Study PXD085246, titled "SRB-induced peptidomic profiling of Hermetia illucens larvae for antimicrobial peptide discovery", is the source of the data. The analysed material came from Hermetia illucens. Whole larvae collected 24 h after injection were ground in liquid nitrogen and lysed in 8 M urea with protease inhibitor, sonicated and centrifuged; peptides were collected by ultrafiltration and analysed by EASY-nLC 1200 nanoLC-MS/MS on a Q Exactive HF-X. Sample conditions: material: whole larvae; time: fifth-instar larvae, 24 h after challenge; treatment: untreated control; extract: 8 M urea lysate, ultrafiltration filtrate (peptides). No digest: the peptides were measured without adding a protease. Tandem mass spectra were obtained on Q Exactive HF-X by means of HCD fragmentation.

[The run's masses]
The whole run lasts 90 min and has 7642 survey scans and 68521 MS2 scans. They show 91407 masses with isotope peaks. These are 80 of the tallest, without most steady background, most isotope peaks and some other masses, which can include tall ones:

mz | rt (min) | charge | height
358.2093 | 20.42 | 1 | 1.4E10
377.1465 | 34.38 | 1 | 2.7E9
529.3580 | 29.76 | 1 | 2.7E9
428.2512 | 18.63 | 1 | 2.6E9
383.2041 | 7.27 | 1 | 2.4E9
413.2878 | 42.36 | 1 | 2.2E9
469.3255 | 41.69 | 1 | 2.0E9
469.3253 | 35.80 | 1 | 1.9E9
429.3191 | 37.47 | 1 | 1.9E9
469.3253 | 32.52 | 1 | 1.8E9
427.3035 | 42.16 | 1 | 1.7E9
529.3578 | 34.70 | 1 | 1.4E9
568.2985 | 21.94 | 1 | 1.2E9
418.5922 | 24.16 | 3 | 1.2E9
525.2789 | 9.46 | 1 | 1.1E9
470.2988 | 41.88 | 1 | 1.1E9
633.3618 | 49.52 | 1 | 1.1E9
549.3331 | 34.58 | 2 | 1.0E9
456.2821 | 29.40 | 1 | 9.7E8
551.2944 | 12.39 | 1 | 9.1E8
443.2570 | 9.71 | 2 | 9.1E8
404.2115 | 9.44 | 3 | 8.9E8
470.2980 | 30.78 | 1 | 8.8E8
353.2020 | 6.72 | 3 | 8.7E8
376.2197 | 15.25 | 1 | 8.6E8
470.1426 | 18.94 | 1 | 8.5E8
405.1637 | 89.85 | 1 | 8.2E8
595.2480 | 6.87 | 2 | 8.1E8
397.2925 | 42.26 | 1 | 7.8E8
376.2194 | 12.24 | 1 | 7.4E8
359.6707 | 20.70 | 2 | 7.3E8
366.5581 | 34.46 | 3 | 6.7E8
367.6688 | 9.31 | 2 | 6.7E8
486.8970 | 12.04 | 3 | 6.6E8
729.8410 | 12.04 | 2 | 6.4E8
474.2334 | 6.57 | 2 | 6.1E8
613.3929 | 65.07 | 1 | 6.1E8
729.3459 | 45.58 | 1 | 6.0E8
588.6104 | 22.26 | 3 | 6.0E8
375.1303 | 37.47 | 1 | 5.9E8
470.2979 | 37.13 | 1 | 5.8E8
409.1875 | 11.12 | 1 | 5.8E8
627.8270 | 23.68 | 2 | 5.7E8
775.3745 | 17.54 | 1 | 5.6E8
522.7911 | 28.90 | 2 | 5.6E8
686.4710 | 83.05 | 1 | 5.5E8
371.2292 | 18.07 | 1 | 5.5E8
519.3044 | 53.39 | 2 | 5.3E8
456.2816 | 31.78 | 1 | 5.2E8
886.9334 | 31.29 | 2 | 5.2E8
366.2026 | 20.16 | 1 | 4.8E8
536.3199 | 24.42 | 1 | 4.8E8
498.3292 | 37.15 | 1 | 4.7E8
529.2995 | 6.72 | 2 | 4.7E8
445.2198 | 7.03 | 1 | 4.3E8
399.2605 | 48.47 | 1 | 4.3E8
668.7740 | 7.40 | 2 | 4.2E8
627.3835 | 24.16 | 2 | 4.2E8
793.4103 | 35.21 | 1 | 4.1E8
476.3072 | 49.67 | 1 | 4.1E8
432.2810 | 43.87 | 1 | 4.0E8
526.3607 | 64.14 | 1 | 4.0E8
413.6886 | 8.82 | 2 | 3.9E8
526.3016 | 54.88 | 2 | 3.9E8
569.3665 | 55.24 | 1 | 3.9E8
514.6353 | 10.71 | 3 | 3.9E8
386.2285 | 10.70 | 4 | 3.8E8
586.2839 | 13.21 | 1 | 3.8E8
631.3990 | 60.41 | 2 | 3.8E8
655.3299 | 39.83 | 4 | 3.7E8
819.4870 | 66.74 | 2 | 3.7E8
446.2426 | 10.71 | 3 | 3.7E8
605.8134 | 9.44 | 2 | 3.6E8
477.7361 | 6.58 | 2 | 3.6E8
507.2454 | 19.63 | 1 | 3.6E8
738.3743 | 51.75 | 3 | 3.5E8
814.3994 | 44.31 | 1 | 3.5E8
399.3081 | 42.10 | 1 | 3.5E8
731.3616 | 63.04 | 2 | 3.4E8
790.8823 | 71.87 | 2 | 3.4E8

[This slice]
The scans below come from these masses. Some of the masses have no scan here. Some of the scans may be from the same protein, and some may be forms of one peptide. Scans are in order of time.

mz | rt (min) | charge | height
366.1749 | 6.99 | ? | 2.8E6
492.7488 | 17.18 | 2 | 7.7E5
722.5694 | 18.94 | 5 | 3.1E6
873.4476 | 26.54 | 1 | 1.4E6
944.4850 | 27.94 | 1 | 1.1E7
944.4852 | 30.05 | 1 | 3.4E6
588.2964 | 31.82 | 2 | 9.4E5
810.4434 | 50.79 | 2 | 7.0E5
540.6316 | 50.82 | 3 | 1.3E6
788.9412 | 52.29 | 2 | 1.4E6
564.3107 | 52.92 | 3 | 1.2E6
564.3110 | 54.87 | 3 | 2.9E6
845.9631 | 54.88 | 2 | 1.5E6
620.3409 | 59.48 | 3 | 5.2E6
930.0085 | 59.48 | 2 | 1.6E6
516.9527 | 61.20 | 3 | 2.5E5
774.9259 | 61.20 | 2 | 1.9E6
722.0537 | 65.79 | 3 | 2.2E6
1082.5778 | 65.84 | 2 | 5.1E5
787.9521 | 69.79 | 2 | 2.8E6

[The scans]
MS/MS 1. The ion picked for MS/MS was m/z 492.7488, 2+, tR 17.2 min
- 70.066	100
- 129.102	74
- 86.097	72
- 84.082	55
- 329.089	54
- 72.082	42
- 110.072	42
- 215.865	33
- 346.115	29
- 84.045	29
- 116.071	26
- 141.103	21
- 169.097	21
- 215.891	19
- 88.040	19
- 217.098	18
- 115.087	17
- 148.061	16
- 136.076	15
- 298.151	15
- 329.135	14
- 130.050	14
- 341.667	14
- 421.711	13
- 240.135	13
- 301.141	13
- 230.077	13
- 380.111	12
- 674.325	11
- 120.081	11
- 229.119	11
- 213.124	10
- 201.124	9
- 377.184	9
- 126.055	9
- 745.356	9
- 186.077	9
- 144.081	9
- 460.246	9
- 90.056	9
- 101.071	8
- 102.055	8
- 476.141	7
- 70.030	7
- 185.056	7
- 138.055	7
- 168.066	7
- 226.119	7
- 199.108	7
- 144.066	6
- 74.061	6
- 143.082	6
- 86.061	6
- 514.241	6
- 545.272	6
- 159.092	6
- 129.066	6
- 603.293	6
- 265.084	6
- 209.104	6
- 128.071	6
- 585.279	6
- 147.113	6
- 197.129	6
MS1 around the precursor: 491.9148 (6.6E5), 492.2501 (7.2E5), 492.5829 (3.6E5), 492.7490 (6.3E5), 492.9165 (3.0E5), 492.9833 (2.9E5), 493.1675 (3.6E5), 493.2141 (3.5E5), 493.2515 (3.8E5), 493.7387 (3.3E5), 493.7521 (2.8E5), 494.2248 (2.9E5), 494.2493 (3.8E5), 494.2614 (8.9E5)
Hits:
1. AAPAAYAAHAA	fairly confident
Peak labels:
| m/z | ion |
|---|---|
| 90.056 | y1 |
| 298.151 | y3 |
| 603.293 | y6 |
| 674.325 | y7 |
| 745.356 | y8 |
| 421.711 | y9^2+ |
| 143.082 | b2 |
| 240.135 | b3 |
| 545.272 | b6 |
| 115.087 | a2 |
| 377.184 | int AAYA |
| 70.066 | imm(P) |
| 110.072 | imm(H) |
| 136.076 | imm(Y) |

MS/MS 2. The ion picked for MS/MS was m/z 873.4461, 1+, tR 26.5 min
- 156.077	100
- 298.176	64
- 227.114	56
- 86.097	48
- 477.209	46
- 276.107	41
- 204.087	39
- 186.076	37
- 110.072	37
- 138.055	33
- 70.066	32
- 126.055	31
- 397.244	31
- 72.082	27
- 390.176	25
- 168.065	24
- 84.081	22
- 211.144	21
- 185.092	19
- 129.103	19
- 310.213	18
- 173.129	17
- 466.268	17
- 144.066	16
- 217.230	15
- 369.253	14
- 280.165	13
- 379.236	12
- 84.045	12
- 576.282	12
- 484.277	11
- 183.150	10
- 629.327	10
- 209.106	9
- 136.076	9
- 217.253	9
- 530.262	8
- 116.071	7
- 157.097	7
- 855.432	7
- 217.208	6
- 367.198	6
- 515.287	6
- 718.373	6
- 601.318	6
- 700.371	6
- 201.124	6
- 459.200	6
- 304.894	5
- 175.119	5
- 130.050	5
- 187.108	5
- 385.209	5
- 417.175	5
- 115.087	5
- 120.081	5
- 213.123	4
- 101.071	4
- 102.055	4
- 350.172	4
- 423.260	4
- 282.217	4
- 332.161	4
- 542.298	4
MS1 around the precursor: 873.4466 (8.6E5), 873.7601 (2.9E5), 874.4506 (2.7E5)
Hits:
1. SPLVSYAH	tentative
2. SPIVSYAH	tentative
Peak labels (first sequence):
| m/z | ion |
|---|---|
| 156.077 | y1 |
| 227.114 | y2 |
| 390.176 | y3 |
| 477.209 | y4 |
| 576.282 | y5 |
| 185.092 | b2 |
| 298.176 | b3 |
| 397.244 | b4 |
| 484.277 | b5 |
| 718.373 | b7 |
| 459.200 | y4-H2O |
| 379.236 | b4-H2O |
| 466.268 | b5-H2O |
| 629.327 | b6-H2O |
| 700.371 | b7-H2O |
| 157.097 | a2 |
| 855.432 | prec-H2O |
| 183.150 | int PL-CO |
| 187.108 | int VS |
| 211.144 | int PL |
| 310.213 | int PLV |
| 332.161 | int VSY-H2O |
| 350.172 | int VSY |
| 70.066 | imm(P) |
| 72.082 | imm(V) |
| 86.097 | imm(L/I) |
| 110.072 | imm(H) |
| 136.076 | imm(Y) |

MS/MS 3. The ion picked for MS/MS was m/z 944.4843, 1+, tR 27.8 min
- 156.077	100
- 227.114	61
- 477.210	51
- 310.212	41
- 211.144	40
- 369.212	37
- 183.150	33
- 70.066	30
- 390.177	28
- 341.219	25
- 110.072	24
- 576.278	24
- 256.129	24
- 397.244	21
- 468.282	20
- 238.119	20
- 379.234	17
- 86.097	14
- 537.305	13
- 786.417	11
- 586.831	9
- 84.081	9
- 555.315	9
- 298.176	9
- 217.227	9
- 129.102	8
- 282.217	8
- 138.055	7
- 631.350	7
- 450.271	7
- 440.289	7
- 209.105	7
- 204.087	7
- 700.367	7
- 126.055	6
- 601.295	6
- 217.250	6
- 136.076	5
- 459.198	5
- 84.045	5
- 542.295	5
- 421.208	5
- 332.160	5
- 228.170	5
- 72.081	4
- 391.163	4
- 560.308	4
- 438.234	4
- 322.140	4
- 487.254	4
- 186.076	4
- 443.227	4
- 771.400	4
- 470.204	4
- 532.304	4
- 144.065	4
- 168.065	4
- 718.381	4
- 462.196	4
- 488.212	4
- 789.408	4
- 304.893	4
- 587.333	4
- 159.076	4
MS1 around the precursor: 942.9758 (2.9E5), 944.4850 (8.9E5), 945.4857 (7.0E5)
Hits:
1. ASPLVSYAH	tentative
2. ASPIVSYAH	tentative
Peak labels (first sequence):
| m/z | ion |
|---|---|
| 156.077 | y1 |
| 227.114 | y2 |
| 390.177 | y3 |
| 477.210 | y4 |
| 576.278 | y5 |
| 786.417 | y7 |
| 159.076 | b2 |
| 256.129 | b3 |
| 369.212 | b4 |
| 468.282 | b5 |
| 555.315 | b6 |
| 718.381 | b7 |
| 789.408 | b8 |
| 209.105 | y2-H2O |
| 459.198 | y4-H2O |
| 450.271 | b5-H2O |
| 537.305 | b6-H2O |
| 700.367 | b7-H2O |
| 771.400 | b8-H2O |
| 341.219 | a4 |
| 440.289 | a5 |
| 183.150 | int PL-CO |
| 211.144 | int PL |
| 298.176 | int SPL |
| 310.212 | int PLV |
| 322.140 | int SYA |
| 397.244 | int SPLV |
| 421.208 | int VSYA |
| 560.308 | int PLVSY |
| 631.350 | int PLVSYA |
| 70.066 | imm(P) |
| 72.081 | imm(V) |
| 86.097 | imm(L/I) |
| 110.072 | imm(H) |
| 136.076 | imm(Y) |

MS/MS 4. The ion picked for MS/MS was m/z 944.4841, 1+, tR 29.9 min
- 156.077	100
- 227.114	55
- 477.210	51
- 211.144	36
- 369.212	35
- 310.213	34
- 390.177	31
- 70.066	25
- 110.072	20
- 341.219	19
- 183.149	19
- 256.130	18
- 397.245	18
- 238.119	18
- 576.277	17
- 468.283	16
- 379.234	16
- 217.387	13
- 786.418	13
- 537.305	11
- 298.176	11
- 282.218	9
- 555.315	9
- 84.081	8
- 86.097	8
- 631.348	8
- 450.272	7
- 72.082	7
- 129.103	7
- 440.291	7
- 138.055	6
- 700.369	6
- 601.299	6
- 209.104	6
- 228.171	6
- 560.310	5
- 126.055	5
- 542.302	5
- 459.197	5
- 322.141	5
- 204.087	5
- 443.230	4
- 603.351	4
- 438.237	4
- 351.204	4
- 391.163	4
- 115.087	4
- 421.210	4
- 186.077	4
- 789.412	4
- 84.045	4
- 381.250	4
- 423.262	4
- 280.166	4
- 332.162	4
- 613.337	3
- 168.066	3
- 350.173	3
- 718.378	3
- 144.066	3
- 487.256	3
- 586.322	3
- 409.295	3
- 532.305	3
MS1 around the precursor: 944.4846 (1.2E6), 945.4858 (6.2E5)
Hits:
1. ASPLVSYAH	tentative
2. ASPIVSYAH	tentative
Peak labels (first sequence):
| m/z | ion |
|---|---|
| 156.077 | y1 |
| 227.114 | y2 |
| 390.177 | y3 |
| 477.210 | y4 |
| 576.277 | y5 |
| 786.418 | y7 |
| 256.130 | b3 |
| 369.212 | b4 |
| 468.283 | b5 |
| 555.315 | b6 |
| 718.378 | b7 |
| 789.412 | b8 |
| 209.104 | y2-H2O |
| 459.197 | y4-H2O |
| 351.204 | b4-H2O |
| 450.272 | b5-H2O |
| 537.305 | b6-H2O |
| 700.369 | b7-H2O |
| 341.219 | a4 |
| 440.291 | a5 |
| 183.149 | int PL-CO |
| 211.144 | int PL |
| 280.166 | int SPL-H2O |
| 298.176 | int SPL |
| 310.213 | int PLV |
| 322.141 | int SYA |
| 332.162 | int VSY-H2O |
| 350.173 | int VSY |
| 397.245 | int SPLV |
| 421.210 | int VSYA |
| 560.310 | int PLVSY |
| 631.348 | int PLVSYA |
| 70.066 | imm(P) |
| 72.082 | imm(V) |
| 86.097 | imm(L/I) |
| 110.072 | imm(H) |

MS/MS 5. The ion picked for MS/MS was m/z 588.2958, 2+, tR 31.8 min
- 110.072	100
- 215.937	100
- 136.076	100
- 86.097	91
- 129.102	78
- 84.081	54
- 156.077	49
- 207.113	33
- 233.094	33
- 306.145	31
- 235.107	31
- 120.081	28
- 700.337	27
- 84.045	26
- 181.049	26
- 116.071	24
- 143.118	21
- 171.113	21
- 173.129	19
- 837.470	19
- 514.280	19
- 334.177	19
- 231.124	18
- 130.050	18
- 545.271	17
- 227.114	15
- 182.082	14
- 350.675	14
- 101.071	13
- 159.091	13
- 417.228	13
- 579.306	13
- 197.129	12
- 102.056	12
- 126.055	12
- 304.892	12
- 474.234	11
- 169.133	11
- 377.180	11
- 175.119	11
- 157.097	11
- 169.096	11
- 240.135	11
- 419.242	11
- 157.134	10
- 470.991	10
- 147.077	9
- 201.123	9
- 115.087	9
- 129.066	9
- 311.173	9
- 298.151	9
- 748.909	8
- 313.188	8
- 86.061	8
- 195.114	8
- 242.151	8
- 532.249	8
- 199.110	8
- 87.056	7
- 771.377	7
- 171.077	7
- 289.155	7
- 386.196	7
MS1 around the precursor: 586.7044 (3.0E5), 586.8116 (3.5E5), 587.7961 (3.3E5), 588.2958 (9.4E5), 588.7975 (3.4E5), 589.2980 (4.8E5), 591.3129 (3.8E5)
Hits:
1. VAYAAPAAYAAH	confident
Peak labels:
| m/z | ion |
|---|---|
| 156.077 | y1 |
| 227.114 | y2 |
| 298.151 | y3 |
| 532.249 | y5 |
| 700.337 | y7 |
| 350.675 | y7^2+ |
| 771.377 | y8 |
| 386.196 | y8^2+ |
| 171.113 | b2 |
| 334.177 | b3 |
| 143.118 | a2 |
| 240.135 | int AAP |
| 306.145 | int AYA |
| 311.173 | int AAPA |
| 377.180 | int AYAA |
| 474.234 | int PAAYA |
| 545.271 | int PAAYAA |
| 110.072 | imm(H) |
| 136.076 | imm(Y) |

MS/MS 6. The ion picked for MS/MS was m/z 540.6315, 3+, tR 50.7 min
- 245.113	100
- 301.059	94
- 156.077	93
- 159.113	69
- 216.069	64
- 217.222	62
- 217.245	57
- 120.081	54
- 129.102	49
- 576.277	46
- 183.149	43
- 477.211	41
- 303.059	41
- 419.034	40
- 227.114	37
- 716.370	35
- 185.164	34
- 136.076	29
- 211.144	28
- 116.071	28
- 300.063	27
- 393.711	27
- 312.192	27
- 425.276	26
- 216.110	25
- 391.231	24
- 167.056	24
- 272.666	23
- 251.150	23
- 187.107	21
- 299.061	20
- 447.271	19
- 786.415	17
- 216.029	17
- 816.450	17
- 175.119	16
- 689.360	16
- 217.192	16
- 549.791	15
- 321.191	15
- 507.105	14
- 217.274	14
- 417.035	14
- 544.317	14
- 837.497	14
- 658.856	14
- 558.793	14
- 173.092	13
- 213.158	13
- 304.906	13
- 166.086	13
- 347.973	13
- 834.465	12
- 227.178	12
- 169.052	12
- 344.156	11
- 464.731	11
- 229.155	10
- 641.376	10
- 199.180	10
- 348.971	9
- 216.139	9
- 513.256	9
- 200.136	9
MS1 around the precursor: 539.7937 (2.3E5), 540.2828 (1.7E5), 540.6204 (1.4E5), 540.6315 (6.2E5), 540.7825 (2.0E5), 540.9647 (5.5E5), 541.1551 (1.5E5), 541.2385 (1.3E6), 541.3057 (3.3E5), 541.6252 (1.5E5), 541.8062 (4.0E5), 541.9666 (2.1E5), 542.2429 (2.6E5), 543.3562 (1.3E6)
Hits:
1. IVKTSFASPLVSYAH	tentative
2. IVKTSFASPIVSYAH	tentative
Peak labels (first sequence):
| m/z | ion |
|---|---|
| 156.077 | y1 |
| 227.114 | y2 |
| 477.211 | y4 |
| 576.277 | y5 |
| 689.360 | y6 |
| 786.415 | y7 |
| 393.711 | y7^2+ |
| 213.158 | b2 |
| 834.465 | b8 |
| 425.276 | b4-NH3 |
| 816.450 | b8-H2O |
| 185.164 | a2 |
| 120.081 | imm(F) |
| 136.076 | imm(Y) |

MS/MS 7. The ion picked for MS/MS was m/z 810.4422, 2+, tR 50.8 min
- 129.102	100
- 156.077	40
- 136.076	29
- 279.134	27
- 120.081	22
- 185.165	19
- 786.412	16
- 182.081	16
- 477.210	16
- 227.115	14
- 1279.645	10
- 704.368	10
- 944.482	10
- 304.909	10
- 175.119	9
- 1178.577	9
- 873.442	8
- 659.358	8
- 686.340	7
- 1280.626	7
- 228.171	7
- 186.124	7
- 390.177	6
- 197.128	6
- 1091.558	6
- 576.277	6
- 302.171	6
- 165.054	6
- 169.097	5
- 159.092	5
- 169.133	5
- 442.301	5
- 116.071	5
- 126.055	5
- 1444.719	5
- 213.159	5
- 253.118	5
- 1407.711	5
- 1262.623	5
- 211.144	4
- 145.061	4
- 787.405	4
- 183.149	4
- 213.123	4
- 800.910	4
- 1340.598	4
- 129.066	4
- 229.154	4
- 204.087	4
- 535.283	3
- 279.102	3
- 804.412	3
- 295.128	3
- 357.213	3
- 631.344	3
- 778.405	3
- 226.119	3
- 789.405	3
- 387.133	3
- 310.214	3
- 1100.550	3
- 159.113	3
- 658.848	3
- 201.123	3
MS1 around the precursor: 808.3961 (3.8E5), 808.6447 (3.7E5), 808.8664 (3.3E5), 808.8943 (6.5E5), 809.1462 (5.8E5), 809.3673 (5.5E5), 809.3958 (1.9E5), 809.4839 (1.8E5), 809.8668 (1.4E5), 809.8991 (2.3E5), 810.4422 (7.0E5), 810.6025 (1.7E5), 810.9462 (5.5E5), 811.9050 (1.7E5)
Hits:
1. IVKTSFASPLVSYAH	tentative
2. IVKTSFASPIVSYAH	tentative
Peak labels (first sequence):
| m/z | ion |
|---|---|
| 156.077 | y1 |
| 227.115 | y2 |
| 390.177 | y3 |
| 477.210 | y4 |
| 576.277 | y5 |
| 786.412 | y7 |
| 873.442 | y8 |
| 944.482 | y9 |
| 1091.558 | y10 |
| 1178.577 | y11 |
| 1279.645 | y12 |
| 1407.711 | y13 |
| 704.368 | y13^2+ |
| 213.159 | b2 |
| 442.301 | b4 |
| 185.165 | a2 |
| 183.149 | int PL-CO |
| 211.144 | int PL |
| 228.171 | int VK |
| 310.214 | int PLV |
| 631.344 | int PLVSYA |
| 120.081 | imm(F) |
| 136.076 | imm(Y) |

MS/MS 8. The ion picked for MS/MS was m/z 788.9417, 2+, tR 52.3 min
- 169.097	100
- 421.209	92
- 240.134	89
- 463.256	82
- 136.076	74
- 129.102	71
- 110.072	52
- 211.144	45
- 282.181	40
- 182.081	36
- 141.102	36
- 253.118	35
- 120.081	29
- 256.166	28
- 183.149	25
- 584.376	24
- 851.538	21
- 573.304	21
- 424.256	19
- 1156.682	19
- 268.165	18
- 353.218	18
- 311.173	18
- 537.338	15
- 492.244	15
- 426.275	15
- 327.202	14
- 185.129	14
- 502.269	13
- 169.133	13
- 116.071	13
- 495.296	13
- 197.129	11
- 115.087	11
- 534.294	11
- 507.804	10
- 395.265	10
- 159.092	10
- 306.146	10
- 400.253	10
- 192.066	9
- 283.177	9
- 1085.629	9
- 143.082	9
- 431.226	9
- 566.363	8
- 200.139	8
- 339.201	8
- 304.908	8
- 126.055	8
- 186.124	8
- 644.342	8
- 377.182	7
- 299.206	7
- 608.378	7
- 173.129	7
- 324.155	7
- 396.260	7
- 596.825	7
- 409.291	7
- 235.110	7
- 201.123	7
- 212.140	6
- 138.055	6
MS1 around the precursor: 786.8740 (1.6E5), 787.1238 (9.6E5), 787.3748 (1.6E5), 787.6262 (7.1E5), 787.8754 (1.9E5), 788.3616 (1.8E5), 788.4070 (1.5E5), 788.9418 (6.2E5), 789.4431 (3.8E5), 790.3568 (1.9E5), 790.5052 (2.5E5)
Hits:
1. LAKTVAPVAYAAPAAY	confident
Peak labels:
| m/z | ion |
|---|---|
| 182.081 | y1 |
| 253.118 | y2 |
| 324.155 | y3 |
| 421.209 | y4 |
| 492.244 | y5 |
| 185.129 | b2 |
| 584.376 | b6 |
| 851.538 | b9 |
| 426.275 | b9^2+ |
| 507.804 | b10^2+ |
| 1085.629 | b11 |
| 1156.682 | b12 |
| 235.110 | y2-H2O |
| 306.146 | y3-H2O |
| 396.260 | b4-H2O |
| 566.363 | b6-H2O |
| 240.134 | int AAP |
| 268.165 | int VAP |
| 311.173 | int AAPA |
| 339.201 | int APVA |
| 377.182 | int AYAA |
| 400.253 | int AKTV |
| 431.226 | int PVAY |
| 502.269 | int PVAYA |
| 573.304 | int PVAYAA |
| 136.076 | imm(Y) |

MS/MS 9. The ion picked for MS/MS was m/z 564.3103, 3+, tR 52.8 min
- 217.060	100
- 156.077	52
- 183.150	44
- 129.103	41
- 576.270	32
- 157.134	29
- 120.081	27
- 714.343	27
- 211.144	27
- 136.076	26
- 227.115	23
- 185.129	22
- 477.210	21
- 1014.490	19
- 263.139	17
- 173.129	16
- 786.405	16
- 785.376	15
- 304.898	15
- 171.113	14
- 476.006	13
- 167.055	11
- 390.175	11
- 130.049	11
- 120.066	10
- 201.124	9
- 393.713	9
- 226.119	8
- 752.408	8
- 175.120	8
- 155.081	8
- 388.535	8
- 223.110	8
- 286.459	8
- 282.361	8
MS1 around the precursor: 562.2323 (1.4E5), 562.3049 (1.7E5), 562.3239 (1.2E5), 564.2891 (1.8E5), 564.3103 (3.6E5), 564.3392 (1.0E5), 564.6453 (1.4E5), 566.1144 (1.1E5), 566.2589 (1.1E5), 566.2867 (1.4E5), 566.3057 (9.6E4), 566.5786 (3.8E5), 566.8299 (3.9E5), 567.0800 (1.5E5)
Hits:
1. AIVKTSFASPLVSYAH	tentative
2. AIVKTSFASPIVSYAH	tentative
Peak labels (first sequence):
| m/z | ion |
|---|---|
| 156.077 | y1 |
| 227.115 | y2 |
| 390.175 | y3 |
| 477.210 | y4 |
| 576.270 | y5 |
| 786.405 | y7 |
| 393.713 | y7^2+ |
| 185.129 | b2 |
| 157.134 | a2 |
| 120.081 | imm(F) |
| 136.076 | imm(Y) |

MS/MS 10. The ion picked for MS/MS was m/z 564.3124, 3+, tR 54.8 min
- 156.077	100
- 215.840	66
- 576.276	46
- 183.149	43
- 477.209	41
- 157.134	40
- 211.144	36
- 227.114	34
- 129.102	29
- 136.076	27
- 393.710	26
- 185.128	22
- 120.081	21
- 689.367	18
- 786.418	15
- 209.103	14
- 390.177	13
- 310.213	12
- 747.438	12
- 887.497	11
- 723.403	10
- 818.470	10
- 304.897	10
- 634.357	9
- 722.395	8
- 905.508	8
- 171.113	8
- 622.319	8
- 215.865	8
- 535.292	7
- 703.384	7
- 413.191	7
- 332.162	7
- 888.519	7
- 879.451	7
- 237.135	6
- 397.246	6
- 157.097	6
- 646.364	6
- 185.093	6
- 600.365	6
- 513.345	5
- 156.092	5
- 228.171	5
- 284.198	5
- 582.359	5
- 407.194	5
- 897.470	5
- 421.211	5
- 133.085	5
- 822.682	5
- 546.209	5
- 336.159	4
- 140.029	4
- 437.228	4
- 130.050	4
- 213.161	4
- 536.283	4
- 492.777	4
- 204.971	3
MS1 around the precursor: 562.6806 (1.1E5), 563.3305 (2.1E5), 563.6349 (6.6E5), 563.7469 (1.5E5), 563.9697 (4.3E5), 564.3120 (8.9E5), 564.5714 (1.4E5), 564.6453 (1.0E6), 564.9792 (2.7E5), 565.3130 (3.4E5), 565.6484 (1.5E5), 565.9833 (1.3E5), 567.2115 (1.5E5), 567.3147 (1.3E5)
Hits:
1. AIVKTSFASPLVSYAH	tentative
2. AIVKTSFASPIVSYAH	tentative
Peak labels (first sequence):
| m/z | ion |
|---|---|
| 156.077 | y1 |
| 227.114 | y2 |
| 390.177 | y3 |
| 477.209 | y4 |
| 576.276 | y5 |
| 689.367 | y6 |
| 786.418 | y7 |
| 393.710 | y7^2+ |
| 437.228 | y8^2+ |
| 185.128 | b2 |
| 284.198 | b3 |
| 513.345 | b5 |
| 600.365 | b6 |
| 747.438 | b7 |
| 818.470 | b8 |
| 905.508 | b9 |
| 209.103 | y2-H2O |
| 582.359 | b6-H2O |
| 887.497 | b9-H2O |
| 492.777 | b10-H2O^2+ |
| 157.134 | a2 |
| 157.097 | int SP-CO |
| 183.149 | int PL-CO |
| 185.093 | int SP |
| 211.144 | int PL |
| 213.161 | int IV |
| 228.171 | int VK |
| 310.213 | int PLV |
| 397.246 | int SPLV |
| 407.194 | int TSFA |
| 421.211 | int VSYA |
| 120.081 | imm(F) |
| 136.076 | imm(Y) |

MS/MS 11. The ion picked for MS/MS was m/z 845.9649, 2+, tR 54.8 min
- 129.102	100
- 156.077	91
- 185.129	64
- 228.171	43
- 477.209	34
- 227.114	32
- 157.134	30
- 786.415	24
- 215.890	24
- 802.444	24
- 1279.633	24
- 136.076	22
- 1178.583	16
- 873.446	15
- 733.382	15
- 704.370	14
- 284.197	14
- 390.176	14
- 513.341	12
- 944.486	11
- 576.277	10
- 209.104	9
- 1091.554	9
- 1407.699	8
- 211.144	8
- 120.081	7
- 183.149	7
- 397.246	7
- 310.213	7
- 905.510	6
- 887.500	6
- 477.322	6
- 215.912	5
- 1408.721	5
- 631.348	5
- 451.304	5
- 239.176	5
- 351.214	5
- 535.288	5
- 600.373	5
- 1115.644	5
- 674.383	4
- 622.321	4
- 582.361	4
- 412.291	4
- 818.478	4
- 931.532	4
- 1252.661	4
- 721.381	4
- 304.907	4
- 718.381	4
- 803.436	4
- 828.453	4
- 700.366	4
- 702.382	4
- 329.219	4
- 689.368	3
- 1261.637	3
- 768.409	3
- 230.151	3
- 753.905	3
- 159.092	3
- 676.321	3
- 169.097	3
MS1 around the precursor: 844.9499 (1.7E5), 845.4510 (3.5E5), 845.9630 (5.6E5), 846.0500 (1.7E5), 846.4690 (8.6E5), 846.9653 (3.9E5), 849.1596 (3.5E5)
Hits:
1. AIVKTSFASPLVSYAH	tentative
2. AIVKTSFASPIVSYAH	tentative
Peak labels (first sequence):
| m/z | ion |
|---|---|
| 156.077 | y1 |
| 227.114 | y2 |
| 390.176 | y3 |
| 477.209 | y4 |
| 576.277 | y5 |
| 689.368 | y6 |
| 786.415 | y7 |
| 873.446 | y8 |
| 944.486 | y9 |
| 1091.554 | y10 |
| 1178.583 | y11 |
| 1279.633 | y12 |
| 704.370 | y13^2+ |
| 753.905 | y14^2+ |
| 185.129 | b2 |
| 284.197 | b3 |
| 412.291 | b4 |
| 513.341 | b5 |
| 600.373 | b6 |
| 818.478 | b8 |
| 905.510 | b9 |
| 1115.644 | b11 |
| 209.104 | y2-H2O |
| 768.409 | y7-H2O |
| 582.361 | b6-H2O |
| 887.500 | b9-H2O |
| 157.134 | a2 |
| 183.149 | int PL-CO |
| 211.144 | int PL |
| 228.171 | int VK |
| 230.151 | int KT |
| 310.213 | int PLV |
| 329.219 | int VKT |
| 397.246 | int SPLV |
| 631.348 | int PLVSYA |
| 120.081 | imm(F) |
| 136.076 | imm(Y) |

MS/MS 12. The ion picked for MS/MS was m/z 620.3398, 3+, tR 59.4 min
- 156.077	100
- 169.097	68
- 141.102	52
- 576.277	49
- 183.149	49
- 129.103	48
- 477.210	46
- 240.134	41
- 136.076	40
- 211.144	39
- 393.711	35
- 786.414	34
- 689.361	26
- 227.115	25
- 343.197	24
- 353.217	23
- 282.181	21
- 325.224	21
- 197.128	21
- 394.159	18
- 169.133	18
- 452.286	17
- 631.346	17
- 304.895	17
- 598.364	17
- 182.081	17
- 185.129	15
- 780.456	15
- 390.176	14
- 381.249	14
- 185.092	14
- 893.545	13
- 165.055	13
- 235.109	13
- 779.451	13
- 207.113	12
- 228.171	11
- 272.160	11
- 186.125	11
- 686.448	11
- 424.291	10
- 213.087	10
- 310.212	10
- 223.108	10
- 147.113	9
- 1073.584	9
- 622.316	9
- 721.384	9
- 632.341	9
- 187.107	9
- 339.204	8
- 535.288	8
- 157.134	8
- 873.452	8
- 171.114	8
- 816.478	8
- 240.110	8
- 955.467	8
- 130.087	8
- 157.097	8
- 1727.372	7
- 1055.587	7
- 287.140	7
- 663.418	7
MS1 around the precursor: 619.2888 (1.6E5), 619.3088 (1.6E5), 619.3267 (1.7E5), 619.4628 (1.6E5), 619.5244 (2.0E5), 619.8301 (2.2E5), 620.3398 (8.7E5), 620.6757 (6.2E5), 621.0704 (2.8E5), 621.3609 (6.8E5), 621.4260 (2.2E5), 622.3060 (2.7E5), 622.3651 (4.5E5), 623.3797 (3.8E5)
Hits:
1. APAIVKTSFASPLVSYAH	confident
Peak labels:
| m/z | ion |
|---|---|
| 156.077 | y1 |
| 227.115 | y2 |
| 390.176 | y3 |
| 477.210 | y4 |
| 576.277 | y5 |
| 689.361 | y6 |
| 786.414 | y7 |
| 393.711 | y7^2+ |
| 873.452 | y8 |
| 169.097 | b2 |
| 240.134 | b3 |
| 353.217 | b4 |
| 452.286 | b5 |
| 282.181 | b6-NH3^2+ |
| 663.418 | b7-H2O |
| 1055.587 | b11-H2O |
| 141.102 | a2 |
| 325.224 | a4 |
| 424.291 | a5 |
| 157.097 | int SP-CO |
| 157.134 | int AI-CO |
| 183.149 | int PL-CO |
| 185.092 | int SP |
| 185.129 | int AI |
| 187.107 | int VS |
| 207.113 | int SF-CO |
| 211.144 | int PL |
| 228.171 | int VK |
| 235.109 | int SF |
| 310.212 | int PLV |
| 381.249 | int PAIV |
| 631.346 | int PLVSYA |
| 136.076 | imm(Y) |

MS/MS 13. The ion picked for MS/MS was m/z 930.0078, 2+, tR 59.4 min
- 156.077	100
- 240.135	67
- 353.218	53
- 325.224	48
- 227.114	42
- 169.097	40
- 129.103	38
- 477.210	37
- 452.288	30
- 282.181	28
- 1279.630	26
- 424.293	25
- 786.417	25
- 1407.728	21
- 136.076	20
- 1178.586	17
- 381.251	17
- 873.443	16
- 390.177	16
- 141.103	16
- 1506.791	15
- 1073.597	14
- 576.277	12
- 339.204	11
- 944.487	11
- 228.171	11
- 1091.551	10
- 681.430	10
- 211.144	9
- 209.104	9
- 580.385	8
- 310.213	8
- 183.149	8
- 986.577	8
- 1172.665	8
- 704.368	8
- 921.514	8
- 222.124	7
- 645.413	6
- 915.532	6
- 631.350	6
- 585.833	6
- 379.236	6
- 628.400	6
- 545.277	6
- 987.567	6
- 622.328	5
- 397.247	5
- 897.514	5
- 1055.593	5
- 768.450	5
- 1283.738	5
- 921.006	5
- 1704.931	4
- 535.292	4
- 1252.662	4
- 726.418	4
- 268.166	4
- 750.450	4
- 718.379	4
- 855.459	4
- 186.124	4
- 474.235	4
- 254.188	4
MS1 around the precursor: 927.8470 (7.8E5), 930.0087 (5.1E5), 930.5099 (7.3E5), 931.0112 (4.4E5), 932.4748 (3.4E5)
The same neutral mass as scan 12, in a different charge state and at about the same time. Shared peaks include that scan's b5, y1, y2, y3, y4, y5, y7 and y8.
Hits:
1. APAIVKTSFASPLVSYAH	confident
Peak labels:
| m/z | ion |
|---|---|
| 156.077 | y1 |
| 227.114 | y2 |
| 390.177 | y3 |
| 477.210 | y4 |
| 576.277 | y5 |
| 786.417 | y7 |
| 873.443 | y8 |
| 944.487 | y9 |
| 1091.551 | y10 |
| 1178.586 | y11 |
| 1279.630 | y12 |
| 1407.728 | y13 |
| 704.368 | y13^2+ |
| 1506.791 | y14 |
| 169.097 | b2 |
| 240.135 | b3 |
| 353.218 | b4 |
| 452.288 | b5 |
| 580.385 | b6 |
| 681.430 | b7 |
| 915.532 | b9 |
| 986.577 | b10 |
| 1073.597 | b11 |
| 585.833 | b12^2+ |
| 1283.738 | b13 |
| 209.104 | y2-H2O |
| 222.124 | b3-H2O |
| 750.450 | b8-H2O |
| 897.514 | b9-H2O |
| 1055.593 | b11-H2O |
| 726.418 | b15-H2O^2+ |
| 141.103 | a2 |
| 325.224 | a4 |
| 424.293 | a5 |
| 921.006 | prec-H2O^2+ |
| 183.149 | int PL-CO |
| 211.144 | int PL |
| 228.171 | int VK |
| 282.181 | int PAI |
| 310.213 | int PLV |
| 381.251 | int PAIV |
| 397.247 | int SPLV |
| 631.350 | int PLVSYA |
| 136.076 | imm(Y) |
| 921.514 | prec-H2O^2+ iso1 |

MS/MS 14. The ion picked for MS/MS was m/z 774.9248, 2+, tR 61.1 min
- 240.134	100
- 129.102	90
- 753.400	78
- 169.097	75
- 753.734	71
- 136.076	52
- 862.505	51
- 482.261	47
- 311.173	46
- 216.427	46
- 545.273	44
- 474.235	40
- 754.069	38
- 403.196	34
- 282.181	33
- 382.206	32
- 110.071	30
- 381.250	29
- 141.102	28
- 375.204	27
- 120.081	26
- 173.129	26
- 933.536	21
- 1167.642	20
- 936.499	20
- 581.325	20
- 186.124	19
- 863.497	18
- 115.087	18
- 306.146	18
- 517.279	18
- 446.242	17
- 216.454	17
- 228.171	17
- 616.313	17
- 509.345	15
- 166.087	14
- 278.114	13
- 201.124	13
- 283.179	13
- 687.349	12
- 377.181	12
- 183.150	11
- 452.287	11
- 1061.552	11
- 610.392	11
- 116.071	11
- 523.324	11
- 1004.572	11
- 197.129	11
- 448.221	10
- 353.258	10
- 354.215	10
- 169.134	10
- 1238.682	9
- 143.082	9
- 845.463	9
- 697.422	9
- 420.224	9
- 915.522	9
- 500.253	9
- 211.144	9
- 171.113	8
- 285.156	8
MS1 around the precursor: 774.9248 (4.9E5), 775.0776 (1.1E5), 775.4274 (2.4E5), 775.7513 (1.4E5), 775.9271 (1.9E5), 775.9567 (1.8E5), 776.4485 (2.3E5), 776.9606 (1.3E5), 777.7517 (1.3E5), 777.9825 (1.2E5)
Hits:
1. AAPAAYAAPAIVKTSF	confident
Peak labels:
| m/z | ion |
|---|---|
| 166.087 | y1 |
| 482.261 | y4 |
| 581.325 | y5 |
| 862.505 | y8 |
| 933.536 | y9 |
| 1004.572 | y10 |
| 1167.642 | y11 |
| 1238.682 | y12 |
| 143.082 | b2 |
| 240.134 | b3 |
| 311.173 | b4 |
| 382.206 | b5 |
| 545.273 | b6 |
| 616.313 | b7 |
| 687.349 | b8 |
| 915.522 | y9-H2O |
| 115.087 | a2 |
| 283.179 | a4 |
| 354.215 | a5 |
| 517.279 | a6 |
| 282.181 | int PAI |
| 306.146 | int AAY |
| 377.181 | int AAYA |
| 381.250 | int PAIV |
| 403.196 | int PAAY |
| 474.235 | int PAAYA |
| 509.345 | int PAIVK |
| 610.392 | int PAIVKT |
| 120.081 | imm(F) |
| 136.076 | imm(Y) |

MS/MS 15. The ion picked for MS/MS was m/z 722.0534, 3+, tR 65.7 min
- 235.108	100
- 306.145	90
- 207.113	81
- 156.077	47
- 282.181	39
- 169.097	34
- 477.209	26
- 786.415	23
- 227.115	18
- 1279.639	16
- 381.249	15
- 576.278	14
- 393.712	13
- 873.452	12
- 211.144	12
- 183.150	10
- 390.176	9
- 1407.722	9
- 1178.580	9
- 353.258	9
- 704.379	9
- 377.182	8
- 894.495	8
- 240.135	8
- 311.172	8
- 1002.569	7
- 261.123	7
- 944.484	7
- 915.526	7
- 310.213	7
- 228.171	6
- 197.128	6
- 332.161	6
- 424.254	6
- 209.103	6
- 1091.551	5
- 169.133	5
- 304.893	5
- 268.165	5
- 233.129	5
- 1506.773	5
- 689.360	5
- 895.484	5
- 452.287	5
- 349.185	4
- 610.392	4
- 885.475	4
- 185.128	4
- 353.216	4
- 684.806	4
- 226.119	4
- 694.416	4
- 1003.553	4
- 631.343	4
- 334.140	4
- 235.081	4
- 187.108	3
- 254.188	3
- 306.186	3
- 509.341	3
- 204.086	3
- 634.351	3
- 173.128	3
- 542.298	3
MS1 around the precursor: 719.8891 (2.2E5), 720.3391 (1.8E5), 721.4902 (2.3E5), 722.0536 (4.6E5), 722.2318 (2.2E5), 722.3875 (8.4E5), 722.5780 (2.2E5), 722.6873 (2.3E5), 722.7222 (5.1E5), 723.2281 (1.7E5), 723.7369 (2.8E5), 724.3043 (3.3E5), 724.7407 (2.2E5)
Against scan 13, this peptide measures about 305.14 Da heavier. Shared peaks include scan 13's y5, y7, y8, y9, y10, y11, y12 and y13.
Hits:
1. AYAAPAIVKTSFASPLVSYAH	confident
Peak labels:
| m/z | ion |
|---|---|
| 156.077 | y1 |
| 227.115 | y2 |
| 390.176 | y3 |
| 477.209 | y4 |
| 576.278 | y5 |
| 689.360 | y6 |
| 786.415 | y7 |
| 393.712 | y7^2+ |
| 873.452 | y8 |
| 944.484 | y9 |
| 1091.551 | y10 |
| 1178.580 | y11 |
| 1279.639 | y12 |
| 1407.722 | y13 |
| 894.495 | y17^2+ |
| 235.108 | b2 |
| 306.145 | b3 |
| 377.182 | b4 |
| 209.103 | y2-H2O |
| 885.475 | y17-H2O^2+ |
| 207.113 | a2 |
| 349.185 | a4 |
| 169.097 | int AP |
| 183.150 | int PL-CO |
| 185.128 | int AI |
| 187.108 | int VS |
| 211.144 | int PL |
| 228.171 | int VK |
| 240.135 | int AAP |
| 282.181 | int PAI |
| 310.213 | int PLV |
| 311.172 | int AAPA |
| 353.216 | int APAI |
| 381.249 | int PAIV |
| 509.341 | int PAIVK |
| 610.392 | int PAIVKT |
| 631.343 | int PLVSYA |

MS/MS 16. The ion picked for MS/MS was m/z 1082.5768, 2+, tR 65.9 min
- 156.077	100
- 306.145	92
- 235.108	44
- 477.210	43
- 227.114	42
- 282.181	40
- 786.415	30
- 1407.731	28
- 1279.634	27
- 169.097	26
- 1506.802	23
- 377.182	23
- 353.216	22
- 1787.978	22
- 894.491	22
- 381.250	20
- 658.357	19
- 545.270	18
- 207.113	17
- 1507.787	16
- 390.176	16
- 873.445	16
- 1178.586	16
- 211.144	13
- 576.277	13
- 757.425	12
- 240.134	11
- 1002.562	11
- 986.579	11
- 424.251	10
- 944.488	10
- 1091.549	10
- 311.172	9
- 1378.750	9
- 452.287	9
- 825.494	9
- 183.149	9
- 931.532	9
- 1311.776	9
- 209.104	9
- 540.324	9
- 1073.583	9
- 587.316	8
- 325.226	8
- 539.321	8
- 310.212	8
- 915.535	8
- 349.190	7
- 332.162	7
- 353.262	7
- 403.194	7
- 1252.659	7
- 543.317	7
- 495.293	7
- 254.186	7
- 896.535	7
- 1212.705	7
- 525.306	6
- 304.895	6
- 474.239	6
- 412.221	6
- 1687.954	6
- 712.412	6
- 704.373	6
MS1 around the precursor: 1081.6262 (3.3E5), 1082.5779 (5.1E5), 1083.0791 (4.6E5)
Same neutral mass as scan 15, in a different charge state and at about the same time. The peaks in common include that scan's y7, y8, y9, y10, y11, y12, y13 and y17^2+.
Hits:
1. AYAAPAIVKTSFASPLVSYAH	confident
Peak labels:
| m/z | ion |
|---|---|
| 156.077 | y1 |
| 227.114 | y2 |
| 390.176 | y3 |
| 477.210 | y4 |
| 576.277 | y5 |
| 786.415 | y7 |
| 873.445 | y8 |
| 944.488 | y9 |
| 1091.549 | y10 |
| 1178.586 | y11 |
| 1279.634 | y12 |
| 1407.731 | y13 |
| 704.373 | y13^2+ |
| 1506.802 | y14 |
| 1787.978 | y17 |
| 894.491 | y17^2+ |
| 235.108 | b2 |
| 306.145 | b3 |
| 377.182 | b4 |
| 474.239 | b5 |
| 545.270 | b6 |
| 658.357 | b7 |
| 757.425 | b8 |
| 986.579 | b10 |
| 1378.750 | b14 |
| 1687.954 | b17 |
| 209.104 | y2-H2O |
| 207.113 | a2 |
| 349.190 | a4 |
| 169.097 | int AP |
| 183.149 | int PL-CO |
| 211.144 | int PL |
| 240.134 | int AAP |
| 282.181 | int PAI |
| 310.212 | int PLV |
| 311.172 | int AAPA |
| 381.250 | int PAIV |

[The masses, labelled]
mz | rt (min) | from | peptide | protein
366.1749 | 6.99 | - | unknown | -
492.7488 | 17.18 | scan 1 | AAPAAYAAHAA | Cuticle protein (A0A7R8YT47)
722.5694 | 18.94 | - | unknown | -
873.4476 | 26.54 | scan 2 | SPLVSYAH (I or L uncertain) | Cuticle protein (A0A7R8YT47)
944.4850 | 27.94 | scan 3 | ASPLVSYAH (I or L uncertain) | Cuticle protein (A0A7R8YT47)
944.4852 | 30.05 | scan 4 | ASPLVSYAH (I or L uncertain) | Cuticle protein (A0A7R8YT47)
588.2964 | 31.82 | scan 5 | VAYAAPAAYAAH | Cuticle protein (A0A7R8YT47)
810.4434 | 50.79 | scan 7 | IVKTSFASPLVSYAH (I or L uncertain) | Cuticle protein (A0A7R8YT47)
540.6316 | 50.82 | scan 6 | IVKTSFASPLVSYAH (I or L uncertain) | Cuticle protein (A0A7R8YT47)
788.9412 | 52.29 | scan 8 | LAKTVAPVAYAAPAAY | Cuticle protein (A0A7R8YT47)
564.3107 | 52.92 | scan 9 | AIVKTSFASPLVSYAH (I or L uncertain) | Cuticle protein (A0A7R8YT47)
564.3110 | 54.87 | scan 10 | AIVKTSFASPLVSYAH (I or L uncertain) | Cuticle protein (A0A7R8YT47)
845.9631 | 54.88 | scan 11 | AIVKTSFASPLVSYAH (I or L uncertain) | Cuticle protein (A0A7R8YT47)
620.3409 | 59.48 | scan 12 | APAIVKTSFASPLVSYAH | Cuticle protein (A0A7R8YT47)
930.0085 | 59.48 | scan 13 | APAIVKTSFASPLVSYAH | Cuticle protein (A0A7R8YT47)
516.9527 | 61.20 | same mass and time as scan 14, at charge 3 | AAPAAYAAPAIVKTSF | Cuticle protein (A0A7R8YT47)
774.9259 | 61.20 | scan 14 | AAPAAYAAPAIVKTSF | Cuticle protein (A0A7R8YT47)
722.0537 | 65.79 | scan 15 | AYAAPAIVKTSFASPLVSYAH | Cuticle protein (A0A7R8YT47)
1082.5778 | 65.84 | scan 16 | AYAAPAIVKTSFASPLVSYAH | Cuticle protein (A0A7R8YT47)
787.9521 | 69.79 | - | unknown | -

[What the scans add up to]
- Scans 1, 2, 3, 4, 5, 6, 7, 8, 9, 10, 11, 12, 13, 14, 15 and 16: 10 peptides of Cuticle protein (HERILL_LOCUS7065, A0A7R8YT47). These scans cover residues 201-221 and 235-259 of its 259 residues.